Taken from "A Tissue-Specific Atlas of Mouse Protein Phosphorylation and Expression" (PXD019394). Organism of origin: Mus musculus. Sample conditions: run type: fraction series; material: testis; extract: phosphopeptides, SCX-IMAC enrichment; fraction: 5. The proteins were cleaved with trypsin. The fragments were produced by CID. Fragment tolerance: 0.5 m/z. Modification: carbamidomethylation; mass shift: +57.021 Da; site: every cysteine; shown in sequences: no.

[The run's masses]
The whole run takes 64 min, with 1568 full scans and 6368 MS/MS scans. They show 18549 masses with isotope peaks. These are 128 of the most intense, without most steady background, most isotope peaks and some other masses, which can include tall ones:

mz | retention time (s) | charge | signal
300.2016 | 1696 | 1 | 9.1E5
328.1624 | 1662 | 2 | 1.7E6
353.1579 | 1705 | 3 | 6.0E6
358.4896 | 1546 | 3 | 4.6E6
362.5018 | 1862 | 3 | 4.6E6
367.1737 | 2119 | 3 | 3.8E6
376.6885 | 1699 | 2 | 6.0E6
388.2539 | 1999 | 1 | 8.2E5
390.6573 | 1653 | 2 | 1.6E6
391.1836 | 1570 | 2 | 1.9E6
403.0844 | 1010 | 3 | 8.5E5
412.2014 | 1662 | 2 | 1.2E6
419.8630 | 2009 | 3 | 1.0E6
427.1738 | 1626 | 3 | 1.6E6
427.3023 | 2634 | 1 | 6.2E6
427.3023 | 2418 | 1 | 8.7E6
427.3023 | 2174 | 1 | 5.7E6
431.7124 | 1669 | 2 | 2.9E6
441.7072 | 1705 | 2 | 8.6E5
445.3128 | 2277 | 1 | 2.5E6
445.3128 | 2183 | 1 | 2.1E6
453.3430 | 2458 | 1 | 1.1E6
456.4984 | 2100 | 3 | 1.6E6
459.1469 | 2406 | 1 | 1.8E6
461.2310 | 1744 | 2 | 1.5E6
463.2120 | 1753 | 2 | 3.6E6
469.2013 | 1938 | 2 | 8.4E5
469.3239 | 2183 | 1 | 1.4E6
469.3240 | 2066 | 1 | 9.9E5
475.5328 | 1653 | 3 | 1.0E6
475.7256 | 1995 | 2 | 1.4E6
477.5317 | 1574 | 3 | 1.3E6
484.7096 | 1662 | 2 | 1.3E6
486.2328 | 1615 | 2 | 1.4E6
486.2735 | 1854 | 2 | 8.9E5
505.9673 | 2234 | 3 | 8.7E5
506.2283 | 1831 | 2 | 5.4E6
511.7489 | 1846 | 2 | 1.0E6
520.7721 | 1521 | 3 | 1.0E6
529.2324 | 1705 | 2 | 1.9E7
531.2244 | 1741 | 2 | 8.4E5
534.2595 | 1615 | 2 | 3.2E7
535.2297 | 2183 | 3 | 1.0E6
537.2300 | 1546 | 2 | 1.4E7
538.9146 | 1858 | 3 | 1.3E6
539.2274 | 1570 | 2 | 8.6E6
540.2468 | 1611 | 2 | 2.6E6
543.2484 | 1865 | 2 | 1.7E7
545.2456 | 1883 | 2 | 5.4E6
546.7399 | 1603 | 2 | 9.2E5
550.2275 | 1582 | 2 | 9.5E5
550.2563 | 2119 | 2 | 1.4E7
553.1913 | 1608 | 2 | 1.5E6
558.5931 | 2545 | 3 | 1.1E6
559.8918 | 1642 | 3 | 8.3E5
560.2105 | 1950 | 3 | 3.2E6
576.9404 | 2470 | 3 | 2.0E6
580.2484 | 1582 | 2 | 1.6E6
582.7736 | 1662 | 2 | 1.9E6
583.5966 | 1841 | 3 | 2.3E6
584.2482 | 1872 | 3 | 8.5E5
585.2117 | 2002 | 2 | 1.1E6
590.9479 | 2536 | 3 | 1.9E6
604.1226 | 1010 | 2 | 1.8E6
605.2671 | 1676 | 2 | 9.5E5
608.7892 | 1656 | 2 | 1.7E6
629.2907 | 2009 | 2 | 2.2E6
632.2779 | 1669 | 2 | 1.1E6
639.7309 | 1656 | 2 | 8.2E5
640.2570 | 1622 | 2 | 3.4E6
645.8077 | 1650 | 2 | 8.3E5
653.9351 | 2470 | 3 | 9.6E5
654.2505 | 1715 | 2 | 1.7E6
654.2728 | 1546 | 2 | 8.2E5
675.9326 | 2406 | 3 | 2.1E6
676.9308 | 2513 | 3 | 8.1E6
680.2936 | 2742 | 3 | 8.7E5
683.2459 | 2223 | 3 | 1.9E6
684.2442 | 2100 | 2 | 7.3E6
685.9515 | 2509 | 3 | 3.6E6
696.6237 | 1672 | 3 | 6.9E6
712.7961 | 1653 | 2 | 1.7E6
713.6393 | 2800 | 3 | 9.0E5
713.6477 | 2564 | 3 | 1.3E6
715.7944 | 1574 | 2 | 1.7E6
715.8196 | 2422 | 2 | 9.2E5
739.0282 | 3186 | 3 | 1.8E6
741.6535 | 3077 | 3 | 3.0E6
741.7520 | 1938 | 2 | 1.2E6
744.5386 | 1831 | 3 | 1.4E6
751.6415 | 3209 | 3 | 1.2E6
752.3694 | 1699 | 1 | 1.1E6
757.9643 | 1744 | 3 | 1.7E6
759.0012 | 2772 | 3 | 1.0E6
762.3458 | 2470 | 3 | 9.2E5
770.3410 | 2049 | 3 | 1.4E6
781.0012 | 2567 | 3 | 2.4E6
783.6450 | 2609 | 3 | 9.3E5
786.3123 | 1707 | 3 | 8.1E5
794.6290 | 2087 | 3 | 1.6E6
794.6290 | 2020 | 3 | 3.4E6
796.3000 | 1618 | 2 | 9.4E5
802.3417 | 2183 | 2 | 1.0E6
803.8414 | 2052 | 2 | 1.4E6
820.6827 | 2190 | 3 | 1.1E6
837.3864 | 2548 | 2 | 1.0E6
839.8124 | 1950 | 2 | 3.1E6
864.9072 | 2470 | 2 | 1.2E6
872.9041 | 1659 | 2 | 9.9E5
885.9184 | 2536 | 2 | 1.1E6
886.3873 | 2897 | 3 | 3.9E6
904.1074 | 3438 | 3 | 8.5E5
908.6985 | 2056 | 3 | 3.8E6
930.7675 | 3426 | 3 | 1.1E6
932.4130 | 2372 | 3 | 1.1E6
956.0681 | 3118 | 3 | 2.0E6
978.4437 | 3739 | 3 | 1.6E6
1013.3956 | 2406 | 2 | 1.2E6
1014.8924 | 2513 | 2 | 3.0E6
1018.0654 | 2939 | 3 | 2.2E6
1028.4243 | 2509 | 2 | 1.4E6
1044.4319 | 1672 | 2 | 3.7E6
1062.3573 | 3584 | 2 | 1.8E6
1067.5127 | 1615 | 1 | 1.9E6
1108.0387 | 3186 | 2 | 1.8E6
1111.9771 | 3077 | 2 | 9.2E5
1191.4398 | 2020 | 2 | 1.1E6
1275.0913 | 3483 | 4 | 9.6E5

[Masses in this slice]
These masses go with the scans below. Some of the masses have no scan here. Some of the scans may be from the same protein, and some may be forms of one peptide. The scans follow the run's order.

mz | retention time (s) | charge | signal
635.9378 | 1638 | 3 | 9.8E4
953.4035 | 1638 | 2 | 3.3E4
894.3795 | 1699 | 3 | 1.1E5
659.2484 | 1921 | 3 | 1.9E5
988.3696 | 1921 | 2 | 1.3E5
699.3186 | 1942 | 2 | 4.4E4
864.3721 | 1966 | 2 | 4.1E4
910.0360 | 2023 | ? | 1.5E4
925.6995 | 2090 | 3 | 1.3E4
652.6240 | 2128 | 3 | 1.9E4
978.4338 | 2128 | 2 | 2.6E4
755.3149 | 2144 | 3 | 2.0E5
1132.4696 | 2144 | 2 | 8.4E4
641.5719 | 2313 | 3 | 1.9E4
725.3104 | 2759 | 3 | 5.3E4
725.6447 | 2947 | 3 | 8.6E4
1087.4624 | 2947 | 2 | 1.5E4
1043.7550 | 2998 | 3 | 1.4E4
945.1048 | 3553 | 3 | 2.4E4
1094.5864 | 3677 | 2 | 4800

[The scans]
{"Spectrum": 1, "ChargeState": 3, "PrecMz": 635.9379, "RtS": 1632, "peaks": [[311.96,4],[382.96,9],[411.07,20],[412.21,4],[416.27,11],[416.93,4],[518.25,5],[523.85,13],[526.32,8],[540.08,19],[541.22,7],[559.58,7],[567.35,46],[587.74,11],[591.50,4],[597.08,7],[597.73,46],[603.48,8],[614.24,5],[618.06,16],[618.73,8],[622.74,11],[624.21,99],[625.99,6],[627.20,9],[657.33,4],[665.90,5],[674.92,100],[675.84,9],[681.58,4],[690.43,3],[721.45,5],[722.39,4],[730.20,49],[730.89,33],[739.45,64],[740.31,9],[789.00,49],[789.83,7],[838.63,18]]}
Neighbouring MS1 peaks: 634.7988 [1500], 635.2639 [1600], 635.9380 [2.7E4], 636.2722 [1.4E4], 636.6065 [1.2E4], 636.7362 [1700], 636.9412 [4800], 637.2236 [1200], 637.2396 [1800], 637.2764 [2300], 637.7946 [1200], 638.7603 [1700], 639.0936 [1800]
Peak identities:
mz,ion
416.27,y6^2+
523.85,y8^2+ +SQ
674.92,y11^2+ +SQS
739.45,y12^2+ +E
789.00,y13^2+ +V
526.32,y13^3+
838.63,y14^2+ +V
518.25,y9-H3PO4^2+
625.99,y11-H3PO4^2+
690.43,y12-H3PO4^2+
627.20,b6-H2O
567.35,y4 or y9^2+
622.74,y10-NH3^2+ or y10-H2O^2+
Best match: ETVVESQSSQS(ph)PS(ph)PKR
Assignment confidence: 0.55
Could also be: ETVVESQSS(ph)QS(ph)PSPKR, 0.20; ETVVESQS(ph)SQS(ph)PSPKR, 0.10; ETVVESQSS(ph)QSPS(ph)PKR, 0.05

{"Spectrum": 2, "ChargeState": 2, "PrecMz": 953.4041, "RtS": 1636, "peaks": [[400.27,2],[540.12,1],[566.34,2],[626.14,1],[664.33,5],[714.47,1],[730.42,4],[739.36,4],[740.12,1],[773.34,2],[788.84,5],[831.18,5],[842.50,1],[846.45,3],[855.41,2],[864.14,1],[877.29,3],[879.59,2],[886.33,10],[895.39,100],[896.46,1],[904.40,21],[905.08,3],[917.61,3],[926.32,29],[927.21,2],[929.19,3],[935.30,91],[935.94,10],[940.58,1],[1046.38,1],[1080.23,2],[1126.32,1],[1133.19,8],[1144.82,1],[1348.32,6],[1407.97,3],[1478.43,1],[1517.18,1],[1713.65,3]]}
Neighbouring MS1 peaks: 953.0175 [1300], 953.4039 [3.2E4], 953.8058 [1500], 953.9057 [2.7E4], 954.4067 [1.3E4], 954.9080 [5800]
Peak identities:
mz,ion
400.27,y3 +PKR
664.33,y5 +PS(ph)
831.18,y6 +S(ph)
1133.19,y9 +SSQ
1348.32,y11 +SQ
739.36,y12^2+ +E
788.84,y13^2+ +V
773.34,b7
566.34,y5-H3PO4
730.42,y12-H2O^2+
929.19,b9-H2O
1713.65,b15-H2O
904.40,prec-H3PO4^2+
Best match: ETVVESQSSQS(ph)PS(ph)PKR
Assignment confidence: 0.75
Could also be: ETVVESQSS(ph)QSPS(ph)PKR, 0.15

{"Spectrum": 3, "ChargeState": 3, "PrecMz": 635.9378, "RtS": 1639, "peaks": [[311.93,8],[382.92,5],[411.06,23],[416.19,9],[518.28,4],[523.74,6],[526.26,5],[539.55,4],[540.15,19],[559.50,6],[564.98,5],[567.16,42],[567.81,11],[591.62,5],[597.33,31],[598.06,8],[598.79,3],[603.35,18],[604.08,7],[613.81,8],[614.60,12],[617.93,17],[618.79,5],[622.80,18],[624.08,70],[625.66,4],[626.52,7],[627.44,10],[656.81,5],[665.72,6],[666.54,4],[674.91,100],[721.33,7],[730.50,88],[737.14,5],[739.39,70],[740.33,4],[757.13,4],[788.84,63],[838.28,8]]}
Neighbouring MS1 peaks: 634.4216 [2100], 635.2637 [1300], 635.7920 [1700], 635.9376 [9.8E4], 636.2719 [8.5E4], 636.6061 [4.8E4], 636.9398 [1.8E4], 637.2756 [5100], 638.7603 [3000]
Peak identities:
mz,ion
416.19,y6^2+
523.74,y8^2+ +SQ
674.91,y11^2+ +SQS
739.39,y12^2+ +E
788.84,y13^2+ +V
838.28,y14^2+ +V
518.28,y9-H3PO4^2+
540.15,b5-H2O
627.44,b6-H2O
567.16,y4 or y9^2+
603.35,prec-H3PO4^3+
Best match: ETVVESQSSQS(ph)PS(ph)PKR
Assignment confidence: 0.65
Could also be: ETVVESQSS(ph)QS(ph)PSPKR, 0.20; ETVVESQS(ph)SQS(ph)PSPKR, 0.05

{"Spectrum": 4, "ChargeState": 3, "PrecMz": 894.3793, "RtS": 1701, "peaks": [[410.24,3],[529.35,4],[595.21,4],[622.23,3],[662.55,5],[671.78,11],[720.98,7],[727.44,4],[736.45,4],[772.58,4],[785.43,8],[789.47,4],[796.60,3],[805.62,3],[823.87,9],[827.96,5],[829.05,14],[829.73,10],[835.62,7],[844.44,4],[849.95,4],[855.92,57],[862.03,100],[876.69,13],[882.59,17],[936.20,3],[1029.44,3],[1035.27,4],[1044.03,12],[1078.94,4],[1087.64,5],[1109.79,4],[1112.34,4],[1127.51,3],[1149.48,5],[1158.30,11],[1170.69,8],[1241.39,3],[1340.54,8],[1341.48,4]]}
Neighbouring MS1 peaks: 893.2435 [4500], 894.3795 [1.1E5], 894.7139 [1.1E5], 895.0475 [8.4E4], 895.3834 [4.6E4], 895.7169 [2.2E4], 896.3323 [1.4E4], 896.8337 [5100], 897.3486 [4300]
Peak identities:
mz,ion
595.21,y5
1112.34,y10
1340.54,y12 +VE
835.62,y15^2+ +ETV
1158.30,y20^2+
855.92,b7
785.43,b13^2+
829.05,b14^2+ +S
1044.03,b18^2+
410.24,y4-H3PO4
736.45,b13-H3PO4^2+
1170.69,b21-H3PO4^2+
671.78,b12-H3PO4^2+ or b11^2+
862.03,prec-H3PO4^3+
Best match: AQS(ph)PS(ph)PKRETVVESQSSQSPS(ph)PK
Assignment confidence: 0.45
Could also be: AQS(ph)PS(ph)PKRETVVESQSSQS(ph)PSPK, 0.35

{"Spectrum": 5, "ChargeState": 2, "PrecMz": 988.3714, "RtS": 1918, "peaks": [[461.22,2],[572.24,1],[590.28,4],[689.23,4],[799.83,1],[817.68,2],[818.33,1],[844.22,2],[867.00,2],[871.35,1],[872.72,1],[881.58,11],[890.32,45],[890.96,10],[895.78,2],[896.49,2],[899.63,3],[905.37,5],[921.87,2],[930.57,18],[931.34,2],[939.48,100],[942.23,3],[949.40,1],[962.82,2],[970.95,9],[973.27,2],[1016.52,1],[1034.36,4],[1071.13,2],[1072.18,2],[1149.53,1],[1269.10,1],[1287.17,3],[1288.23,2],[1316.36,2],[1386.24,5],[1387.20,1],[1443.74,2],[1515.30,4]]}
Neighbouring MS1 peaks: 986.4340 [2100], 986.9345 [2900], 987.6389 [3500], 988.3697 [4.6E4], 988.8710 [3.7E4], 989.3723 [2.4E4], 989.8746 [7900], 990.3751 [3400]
Peak identities:
mz,ion
461.22,y4
590.28,y5 +E
689.23,y6 +V
905.37,y8 +SE
1034.36,y9 +E
895.78,y15^2+
942.23,b8
1287.17,b11 +ESE
1386.24,b12 +V
1515.30,b13 +E
844.22,b8-H3PO4
973.27,b9-H3PO4
939.48,prec-H3PO4^2+
1387.20,b12 M+1
Best match: GQLHGS(ph)S(ph)DESEVENEAK
Assignment confidence: 0.99
Could also be: none in contention

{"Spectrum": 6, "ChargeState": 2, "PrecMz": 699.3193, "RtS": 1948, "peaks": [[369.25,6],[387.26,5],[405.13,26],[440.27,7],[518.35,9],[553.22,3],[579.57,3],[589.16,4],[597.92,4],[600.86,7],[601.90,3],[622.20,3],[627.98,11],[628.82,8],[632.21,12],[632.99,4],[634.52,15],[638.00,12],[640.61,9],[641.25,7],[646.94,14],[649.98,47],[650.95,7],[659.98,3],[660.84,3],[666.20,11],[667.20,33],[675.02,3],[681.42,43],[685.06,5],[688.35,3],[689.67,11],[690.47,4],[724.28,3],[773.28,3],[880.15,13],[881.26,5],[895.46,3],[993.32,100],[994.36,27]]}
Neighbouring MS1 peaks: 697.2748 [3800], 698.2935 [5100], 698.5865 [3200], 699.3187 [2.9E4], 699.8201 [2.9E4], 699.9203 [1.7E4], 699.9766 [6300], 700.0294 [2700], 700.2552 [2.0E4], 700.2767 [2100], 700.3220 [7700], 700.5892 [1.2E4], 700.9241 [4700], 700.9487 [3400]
Peak identities:
mz,ion
405.13,y4
518.35,y5 +L
622.20,b5
880.15,b7 +EE
993.32,b8 +L
895.46,b8-H3PO4
597.92,b11-H3PO4^2+
646.94,b11^2+ or y6
649.98,prec-H3PO4^2+
881.26,b7 M+1
994.36,b8 M+1
Best match: LRQS(ph)GEELPTTS
Assignment confidence: 0.90
Could also be: none in contention

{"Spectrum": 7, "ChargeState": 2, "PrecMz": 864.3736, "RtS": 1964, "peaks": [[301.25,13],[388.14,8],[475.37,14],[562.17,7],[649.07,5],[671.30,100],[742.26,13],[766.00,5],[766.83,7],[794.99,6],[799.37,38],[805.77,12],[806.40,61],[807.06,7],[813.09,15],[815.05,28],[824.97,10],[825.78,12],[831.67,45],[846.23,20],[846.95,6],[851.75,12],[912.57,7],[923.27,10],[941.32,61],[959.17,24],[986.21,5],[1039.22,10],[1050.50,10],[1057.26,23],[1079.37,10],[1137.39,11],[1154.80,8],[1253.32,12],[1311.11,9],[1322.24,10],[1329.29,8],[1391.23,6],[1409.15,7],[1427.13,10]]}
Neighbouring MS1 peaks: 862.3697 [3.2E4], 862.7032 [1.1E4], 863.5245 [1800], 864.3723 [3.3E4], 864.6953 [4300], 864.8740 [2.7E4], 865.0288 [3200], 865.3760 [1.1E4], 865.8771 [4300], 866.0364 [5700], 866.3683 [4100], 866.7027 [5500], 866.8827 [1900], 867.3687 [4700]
Peak identities:
mz,ion
301.25,y3 +PGK
388.14,y4 +S
671.30,y7 +PVS
742.26,y8 +A
799.37,y9 +G
912.57,y10 +L
1079.37,y11 +S(ph)
807.06,y16^2+
562.17,b5
649.07,b6 +S
986.21,b9 +S(ph)LG
1057.26,b10 +A
1253.32,b12 +PV
959.17,b10-H3PO4
1039.22,b10-H2O
Best match: DTEDTSS(ph)LGAPVSSPGK
Assignment confidence: 0.85
Could also be: DTEDTS(ph)SLGAPVSSPGK, 0.10

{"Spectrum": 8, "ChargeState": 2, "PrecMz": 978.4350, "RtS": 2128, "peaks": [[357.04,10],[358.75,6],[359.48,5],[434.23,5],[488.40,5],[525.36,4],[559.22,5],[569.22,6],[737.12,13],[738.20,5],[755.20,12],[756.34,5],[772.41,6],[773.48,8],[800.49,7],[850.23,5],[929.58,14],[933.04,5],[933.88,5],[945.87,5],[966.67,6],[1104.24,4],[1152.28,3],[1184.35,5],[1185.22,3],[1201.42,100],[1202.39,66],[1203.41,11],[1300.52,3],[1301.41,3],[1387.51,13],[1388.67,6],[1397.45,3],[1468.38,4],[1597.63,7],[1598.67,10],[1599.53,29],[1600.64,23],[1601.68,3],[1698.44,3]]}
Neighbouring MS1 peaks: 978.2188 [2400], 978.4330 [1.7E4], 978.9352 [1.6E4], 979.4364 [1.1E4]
Peak identities:
mz,ion
559.22,y5
772.41,y8 +AAA
1104.24,y11 +GCD
1201.42,y12 +P
1300.52,y13 +V
1387.51,y14 +S
1599.53,y16 +PD
800.49,y16^2+
929.58,y18^2+ +CV
357.04,b3 +PCV
569.22,b5 +PD
755.20,b7 +SV
1397.45,b14
1468.38,b15 +A
1597.63,b16 +E
737.12,b7-H2O
738.20,b7-H2O M+1
756.34,b7 M+1
1202.39,y12 M+1
1301.41,y13 M+1
1388.67,y14 M+1
1600.64,y16 M+1
Best match: PCVPDSVPGCDAAAAEPSR
Assignment confidence: 0.99
Could also be: none in contention

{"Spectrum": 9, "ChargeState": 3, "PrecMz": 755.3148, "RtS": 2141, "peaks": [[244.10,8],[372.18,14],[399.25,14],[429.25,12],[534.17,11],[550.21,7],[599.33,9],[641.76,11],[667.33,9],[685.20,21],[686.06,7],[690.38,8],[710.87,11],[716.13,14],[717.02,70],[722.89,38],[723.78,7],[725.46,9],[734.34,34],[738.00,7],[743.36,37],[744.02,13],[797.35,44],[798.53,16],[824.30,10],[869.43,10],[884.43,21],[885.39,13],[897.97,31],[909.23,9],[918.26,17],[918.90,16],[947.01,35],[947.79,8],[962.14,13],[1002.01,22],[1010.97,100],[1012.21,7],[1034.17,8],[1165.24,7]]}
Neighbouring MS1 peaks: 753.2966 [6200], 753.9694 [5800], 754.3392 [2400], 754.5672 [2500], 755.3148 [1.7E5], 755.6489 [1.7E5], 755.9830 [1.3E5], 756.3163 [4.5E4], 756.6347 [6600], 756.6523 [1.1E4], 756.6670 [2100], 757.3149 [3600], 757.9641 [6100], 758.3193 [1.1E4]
Peak identities:
mz,ion
244.10,y2 +PK
372.18,y3 +Q
429.25,y4 +G
599.33,y6 +GL
797.35,y8 +PT
399.25,y8^2+
884.43,y9 +S
550.21,y11^2+ +SQ
1034.17,b8
1165.24,b9 +M
734.34,b12^2+ +SQS
918.26,b16^2+
947.01,b17^2+ +G
1010.97,b18^2+ +Q
534.17,b9-H3PO4^2+
641.76,b11-H3PO4^2+
685.20,b12-H3PO4^2+
725.46,b12-H2O^2+
824.30,b14-H2O^2+
869.43,b16-H3PO4^2+
909.23,b16-H2O^2+
897.97,b17-H3PO4^2+
962.14,b18-H3PO4^2+
1002.01,b18-H2O^2+
722.89,prec-H3PO4^3+
798.53,y8 M+1
885.39,y9 M+1
Best match: RLS(ph)GDS(ph)EEMSQSPTGLGQPK
Assignment confidence: 0.90
Could also be: none in contention

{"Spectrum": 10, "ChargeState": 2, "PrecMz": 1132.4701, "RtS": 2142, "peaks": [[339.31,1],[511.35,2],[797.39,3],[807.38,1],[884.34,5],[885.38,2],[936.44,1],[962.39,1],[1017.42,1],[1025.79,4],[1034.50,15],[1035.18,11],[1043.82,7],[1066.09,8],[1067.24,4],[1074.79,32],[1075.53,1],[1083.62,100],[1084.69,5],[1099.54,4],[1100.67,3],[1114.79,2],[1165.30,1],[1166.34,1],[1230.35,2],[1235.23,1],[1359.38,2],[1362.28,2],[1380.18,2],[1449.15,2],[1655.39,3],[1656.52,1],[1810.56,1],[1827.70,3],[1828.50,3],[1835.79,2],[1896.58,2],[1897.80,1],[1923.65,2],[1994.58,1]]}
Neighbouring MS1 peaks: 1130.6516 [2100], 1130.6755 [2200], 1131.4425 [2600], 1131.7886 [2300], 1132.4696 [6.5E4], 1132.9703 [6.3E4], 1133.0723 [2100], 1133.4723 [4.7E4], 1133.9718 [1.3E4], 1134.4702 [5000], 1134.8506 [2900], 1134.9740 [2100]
The same neutral mass as scan 9, at another charge and at about the same time. Recurring here: that scan's b8, b9, y8 and y9.
Peak identities:
mz,ion
797.39,y8
884.34,y9 +S
1099.54,y11 +SQ
1359.38,y13 +EM
1655.39,y15 +S(ph)E
1827.70,y17 +GD
1034.50,b8
1165.30,b9 +M
1896.58,y18-H3PO4
339.31,b3-H3PO4
511.35,b5-H3PO4
807.38,b7-H3PO4
936.44,b8-H3PO4
1235.23,b10-NH3
1449.15,b12-H2O
1083.62,prec-H3PO4^2+
885.38,y9 M+1
1100.67,y11 M+1
1656.52,y15 M+1
Best match: RLS(ph)GDS(ph)EEMSQSPTGLGQPK
Assignment confidence: 0.99
Could also be: none in contention

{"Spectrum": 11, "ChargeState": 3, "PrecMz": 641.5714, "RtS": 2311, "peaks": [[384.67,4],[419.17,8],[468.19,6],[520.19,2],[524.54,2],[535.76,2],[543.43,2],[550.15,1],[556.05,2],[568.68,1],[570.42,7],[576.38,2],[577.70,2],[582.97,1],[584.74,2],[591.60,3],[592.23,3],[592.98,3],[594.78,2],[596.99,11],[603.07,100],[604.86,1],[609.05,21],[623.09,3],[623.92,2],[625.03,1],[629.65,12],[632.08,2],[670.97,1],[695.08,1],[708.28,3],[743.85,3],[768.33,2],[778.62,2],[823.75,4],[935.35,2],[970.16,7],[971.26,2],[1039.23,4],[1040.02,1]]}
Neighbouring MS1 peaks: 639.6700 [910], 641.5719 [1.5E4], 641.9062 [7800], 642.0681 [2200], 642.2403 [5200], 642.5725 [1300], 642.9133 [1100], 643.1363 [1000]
Peak identities:
mz,ion
556.05,y4
384.67,y6^2+ +PD
468.19,y7^2+ +S(ph)
524.54,y8^2+ +I
708.28,y11^2+ +DHD
743.85,y12^2+ +A
823.75,y13^2+ +C
623.09,b5
419.17,y7-H3PO4^2+ or b3-H2O
609.05,prec-H3PO4^3+
Best match: EFCADHDIS(ph)PDTS(ph)LR
Assignment confidence: 0.65
Could also be: EFCADHDIS(ph)PDT(ph)SLR, 0.30

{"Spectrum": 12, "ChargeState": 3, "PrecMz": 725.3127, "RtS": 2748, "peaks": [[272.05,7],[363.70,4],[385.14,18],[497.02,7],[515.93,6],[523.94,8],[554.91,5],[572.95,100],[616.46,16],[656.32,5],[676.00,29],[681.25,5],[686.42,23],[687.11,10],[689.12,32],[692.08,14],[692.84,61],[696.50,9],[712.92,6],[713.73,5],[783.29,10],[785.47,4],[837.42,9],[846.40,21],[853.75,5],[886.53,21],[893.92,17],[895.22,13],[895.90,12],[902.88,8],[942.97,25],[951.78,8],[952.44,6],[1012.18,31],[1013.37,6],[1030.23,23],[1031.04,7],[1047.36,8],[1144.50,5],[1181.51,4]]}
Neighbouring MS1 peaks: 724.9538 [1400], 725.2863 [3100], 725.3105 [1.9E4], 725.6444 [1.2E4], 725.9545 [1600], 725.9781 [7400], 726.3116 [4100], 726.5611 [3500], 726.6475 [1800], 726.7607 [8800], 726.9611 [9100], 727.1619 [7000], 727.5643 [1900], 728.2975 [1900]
Peak identities:
mz,ion
272.05,y2 +PR
385.14,y3 +L
363.70,y6^2+ +PLM
1047.36,y9 +PGS(ph)
1144.50,y10 +P
572.95,y10^2+
616.46,y11^2+ +S
696.50,y12^2+ +C
783.29,b7
1030.23,b9 +CS
895.22,b16^2+
687.11,y12-H2O^2+
1012.18,b9-H2O
676.00,b13-H3PO4^2+
846.40,b16-H3PO4^2+
902.88,b17-H3PO4^2+
942.97,b17-H2O^2+
886.53,b16-H2O^2+ or b16-NH3^2+
692.84,prec-H3PO4^3+
1013.37,b9-H2O M+1
1031.04,b9 M+1
Best match: RSSDS(ph)GLCSPPGS(ph)PLMLPR
Assignment confidence: 0.35
Could also be: RSS(ph)DSGLCSPPGS(ph)PLMLPR, 0.30; RS(ph)SDSGLCSPPGS(ph)PLMLPR, 0.30

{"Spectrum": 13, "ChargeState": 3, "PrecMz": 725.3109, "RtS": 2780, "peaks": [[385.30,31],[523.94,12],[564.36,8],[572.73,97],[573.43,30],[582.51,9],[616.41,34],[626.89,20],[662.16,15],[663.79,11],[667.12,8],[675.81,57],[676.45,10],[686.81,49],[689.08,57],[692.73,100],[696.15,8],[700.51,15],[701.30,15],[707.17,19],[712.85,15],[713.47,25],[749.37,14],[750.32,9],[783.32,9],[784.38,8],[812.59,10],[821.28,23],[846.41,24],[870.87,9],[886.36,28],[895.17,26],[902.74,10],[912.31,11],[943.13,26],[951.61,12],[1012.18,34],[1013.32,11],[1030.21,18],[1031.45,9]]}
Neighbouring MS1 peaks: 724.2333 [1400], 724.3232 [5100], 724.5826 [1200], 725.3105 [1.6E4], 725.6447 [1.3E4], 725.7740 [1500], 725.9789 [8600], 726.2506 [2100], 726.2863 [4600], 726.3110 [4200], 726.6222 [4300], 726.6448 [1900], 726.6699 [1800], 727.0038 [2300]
Peak identities:
mz,ion
385.30,y3 +LPR
572.73,y10^2+
616.41,y11^2+ +S
696.15,y12^2+ +C
783.32,b7
943.13,b8 +C
1030.21,b9 +S
895.17,b16^2+
675.81,b13-H3PO4^2+
846.41,b16-H3PO4^2+
886.36,b16-H2O^2+
902.74,b17-H3PO4^2+
523.94,y10-H3PO4^2+ or y9^2+
951.61,b18-H3PO4^2+ or b17^2+
692.73,prec-H3PO4^3+
Best match: RSSDS(ph)GLCSPPGS(ph)PLMLPR
Assignment confidence: 0.30
Could also be: RSS(ph)DSGLCSPPGS(ph)PLMLPR, 0.30; RS(ph)SDSGLCSPPGS(ph)PLMLPR, 0.25

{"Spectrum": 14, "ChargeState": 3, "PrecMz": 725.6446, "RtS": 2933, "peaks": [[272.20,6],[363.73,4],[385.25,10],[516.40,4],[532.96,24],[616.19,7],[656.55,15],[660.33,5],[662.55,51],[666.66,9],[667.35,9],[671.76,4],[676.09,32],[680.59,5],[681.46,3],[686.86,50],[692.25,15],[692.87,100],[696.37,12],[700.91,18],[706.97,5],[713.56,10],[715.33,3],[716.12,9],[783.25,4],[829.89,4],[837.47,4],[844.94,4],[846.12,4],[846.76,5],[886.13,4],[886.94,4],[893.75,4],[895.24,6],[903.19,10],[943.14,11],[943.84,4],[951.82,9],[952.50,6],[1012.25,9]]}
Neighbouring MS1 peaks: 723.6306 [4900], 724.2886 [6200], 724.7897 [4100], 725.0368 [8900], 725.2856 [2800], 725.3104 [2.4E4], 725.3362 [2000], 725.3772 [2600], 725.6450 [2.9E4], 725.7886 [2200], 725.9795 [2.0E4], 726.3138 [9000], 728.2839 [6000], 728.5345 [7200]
Peak identities:
mz,ion
272.20,y2 +PR
385.25,y3 +L
516.40,y4 +M
363.73,y6^2+ +PL
532.96,y10^2+
616.19,y11^2+ +S(ph)
696.37,y12^2+ +C
783.25,b7
829.89,b15^2+
895.24,b16^2+ +M
1012.25,b9-H3PO4
676.09,b13-H3PO4^2+
846.76,b16-H3PO4^2+
903.19,b17-H3PO4^2+
716.12,b13-H2O^2+ or b13-NH3^2+
943.14,b8 or b17-H2O^2+
951.82,b17^2+ or b18-H3PO4^2+
692.87,prec-H3PO4^3+
Best match: RSSDS(ph)GLCS(ph)PPGSPLMLPR with an M+1 precursor
Assignment confidence: 0.20
Could also be: RSS(ph)DSGLCS(ph)PPGSPLMLPR with an M+1 precursor, 0.20; RS(ph)SDSGLCS(ph)PPGSPLMLPR with an M+1 precursor, 0.15; RSSDS(ph)GLCSPPGS(ph)PLMLPR with an M+1 precursor, 0.10

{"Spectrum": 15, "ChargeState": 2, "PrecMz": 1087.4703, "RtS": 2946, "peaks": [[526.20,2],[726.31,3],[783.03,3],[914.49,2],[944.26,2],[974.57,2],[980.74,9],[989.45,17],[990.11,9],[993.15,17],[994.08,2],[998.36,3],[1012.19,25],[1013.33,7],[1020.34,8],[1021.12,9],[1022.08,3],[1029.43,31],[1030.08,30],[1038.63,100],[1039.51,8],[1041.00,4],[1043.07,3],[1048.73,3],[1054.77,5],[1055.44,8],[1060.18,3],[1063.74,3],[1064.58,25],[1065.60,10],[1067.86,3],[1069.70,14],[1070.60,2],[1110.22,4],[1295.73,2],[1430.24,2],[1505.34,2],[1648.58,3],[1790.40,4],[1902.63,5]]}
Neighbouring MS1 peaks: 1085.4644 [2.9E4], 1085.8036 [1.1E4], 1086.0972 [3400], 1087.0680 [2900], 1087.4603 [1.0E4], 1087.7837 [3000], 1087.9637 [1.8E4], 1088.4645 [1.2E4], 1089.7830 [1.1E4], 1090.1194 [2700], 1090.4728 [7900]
Peak identities:
mz,ion
726.31,y6
1064.58,y10
1648.58,y15
526.20,b4
1110.22,b9
1902.63,b17
1012.19,b9-H3PO4
1430.24,b13-H2O
1038.63,prec-H3PO4^2+
1013.33,b9-H3PO4 M+1
1065.60,y10 M+1
Best match: RS(ph)SDSGLCS(ph)PPGSPLMLPR
Assignment confidence: 0.45
Could also be: RSS(ph)DSGLCS(ph)PPGSPLMLPR, 0.30; RSSDS(ph)GLCS(ph)PPGSPLMLPR, 0.05

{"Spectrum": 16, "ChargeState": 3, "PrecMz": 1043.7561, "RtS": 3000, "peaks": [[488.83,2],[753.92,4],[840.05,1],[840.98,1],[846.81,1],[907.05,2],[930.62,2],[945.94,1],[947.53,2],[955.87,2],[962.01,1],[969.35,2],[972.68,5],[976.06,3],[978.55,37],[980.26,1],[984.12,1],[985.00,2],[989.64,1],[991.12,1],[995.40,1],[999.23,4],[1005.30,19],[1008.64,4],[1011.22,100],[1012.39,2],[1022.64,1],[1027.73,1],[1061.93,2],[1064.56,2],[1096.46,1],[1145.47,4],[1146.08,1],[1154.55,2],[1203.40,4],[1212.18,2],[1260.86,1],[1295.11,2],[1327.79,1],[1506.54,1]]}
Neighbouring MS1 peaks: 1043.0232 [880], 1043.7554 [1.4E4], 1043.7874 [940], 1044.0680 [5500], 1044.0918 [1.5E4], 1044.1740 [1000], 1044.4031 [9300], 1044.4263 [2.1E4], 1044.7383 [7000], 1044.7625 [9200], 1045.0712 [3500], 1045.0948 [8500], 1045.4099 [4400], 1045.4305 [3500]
Peak identities: -
Best match: not identified

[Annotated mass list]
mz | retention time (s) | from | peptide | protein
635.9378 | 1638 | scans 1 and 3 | ETVVESQSSQS(ph)PS(ph)PKR (site uncertain) | Scaf11
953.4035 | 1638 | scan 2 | ETVVESQSSQS(ph)PS(ph)PKR (site uncertain) | Scaf11
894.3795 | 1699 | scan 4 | AQS(ph)PS(ph)PKRETVVESQSSQSPS(ph)PK (only a guess) | Scaf11, if the peptide is right
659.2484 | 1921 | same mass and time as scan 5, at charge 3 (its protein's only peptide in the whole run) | GQLHGS(ph)S(ph)DESEVENEAK | Utp18 (rests on one peptide)
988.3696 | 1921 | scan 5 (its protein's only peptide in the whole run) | GQLHGS(ph)S(ph)DESEVENEAK | Utp18 (rests on one peptide)
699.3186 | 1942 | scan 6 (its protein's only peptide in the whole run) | LRQS(ph)GEELPTTS | Spag7 (rests on one peptide)
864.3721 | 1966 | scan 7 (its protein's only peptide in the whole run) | DTEDTSS(ph)LGAPVSSPGK (site uncertain) | Slc52a3 (rests on one peptide)
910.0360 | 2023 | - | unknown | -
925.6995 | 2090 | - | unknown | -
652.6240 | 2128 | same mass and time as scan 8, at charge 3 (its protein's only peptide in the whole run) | PCVPDSVPGCDAAAAEPSR | Nsun2 (rests on one peptide)
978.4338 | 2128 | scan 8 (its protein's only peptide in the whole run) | PCVPDSVPGCDAAAAEPSR | Nsun2 (rests on one peptide)
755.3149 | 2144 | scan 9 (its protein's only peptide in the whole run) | RLS(ph)GDS(ph)EEMSQSPTGLGQPK | Baz2a (rests on one peptide)
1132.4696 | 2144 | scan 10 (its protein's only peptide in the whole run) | RLS(ph)GDS(ph)EEMSQSPTGLGQPK | Baz2a (rests on one peptide)
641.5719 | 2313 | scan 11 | EFCADHDIS(ph)PDTS(ph)LR (site uncertain) | Scaf11
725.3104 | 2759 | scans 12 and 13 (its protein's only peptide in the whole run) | RSSDS(ph)GLCSPPGS(ph)PLMLPR (site uncertain) | Map3k21 (rests on one peptide)
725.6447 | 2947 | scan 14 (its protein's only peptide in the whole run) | RSSDS(ph)GLCS(ph)PPGSPLMLPR with an M+1 precursor (only a guess) | Map3k21, if the peptide is right (rests on one peptide)
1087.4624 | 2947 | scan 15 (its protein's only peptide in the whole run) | RS(ph)SDSGLCS(ph)PPGSPLMLPR (site uncertain) | Map3k21 (rests on one peptide)
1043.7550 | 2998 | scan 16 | unknown | -
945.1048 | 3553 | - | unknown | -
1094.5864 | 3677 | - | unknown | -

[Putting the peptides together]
- Scans 1, 2, 3 and 11: 2 peptides of MKIAA3013 protein (Scaf11, Q6ZPE9). These scans cover residues 517-531 and 874-889 of its 1461 residues. Scan 4 may belong here too.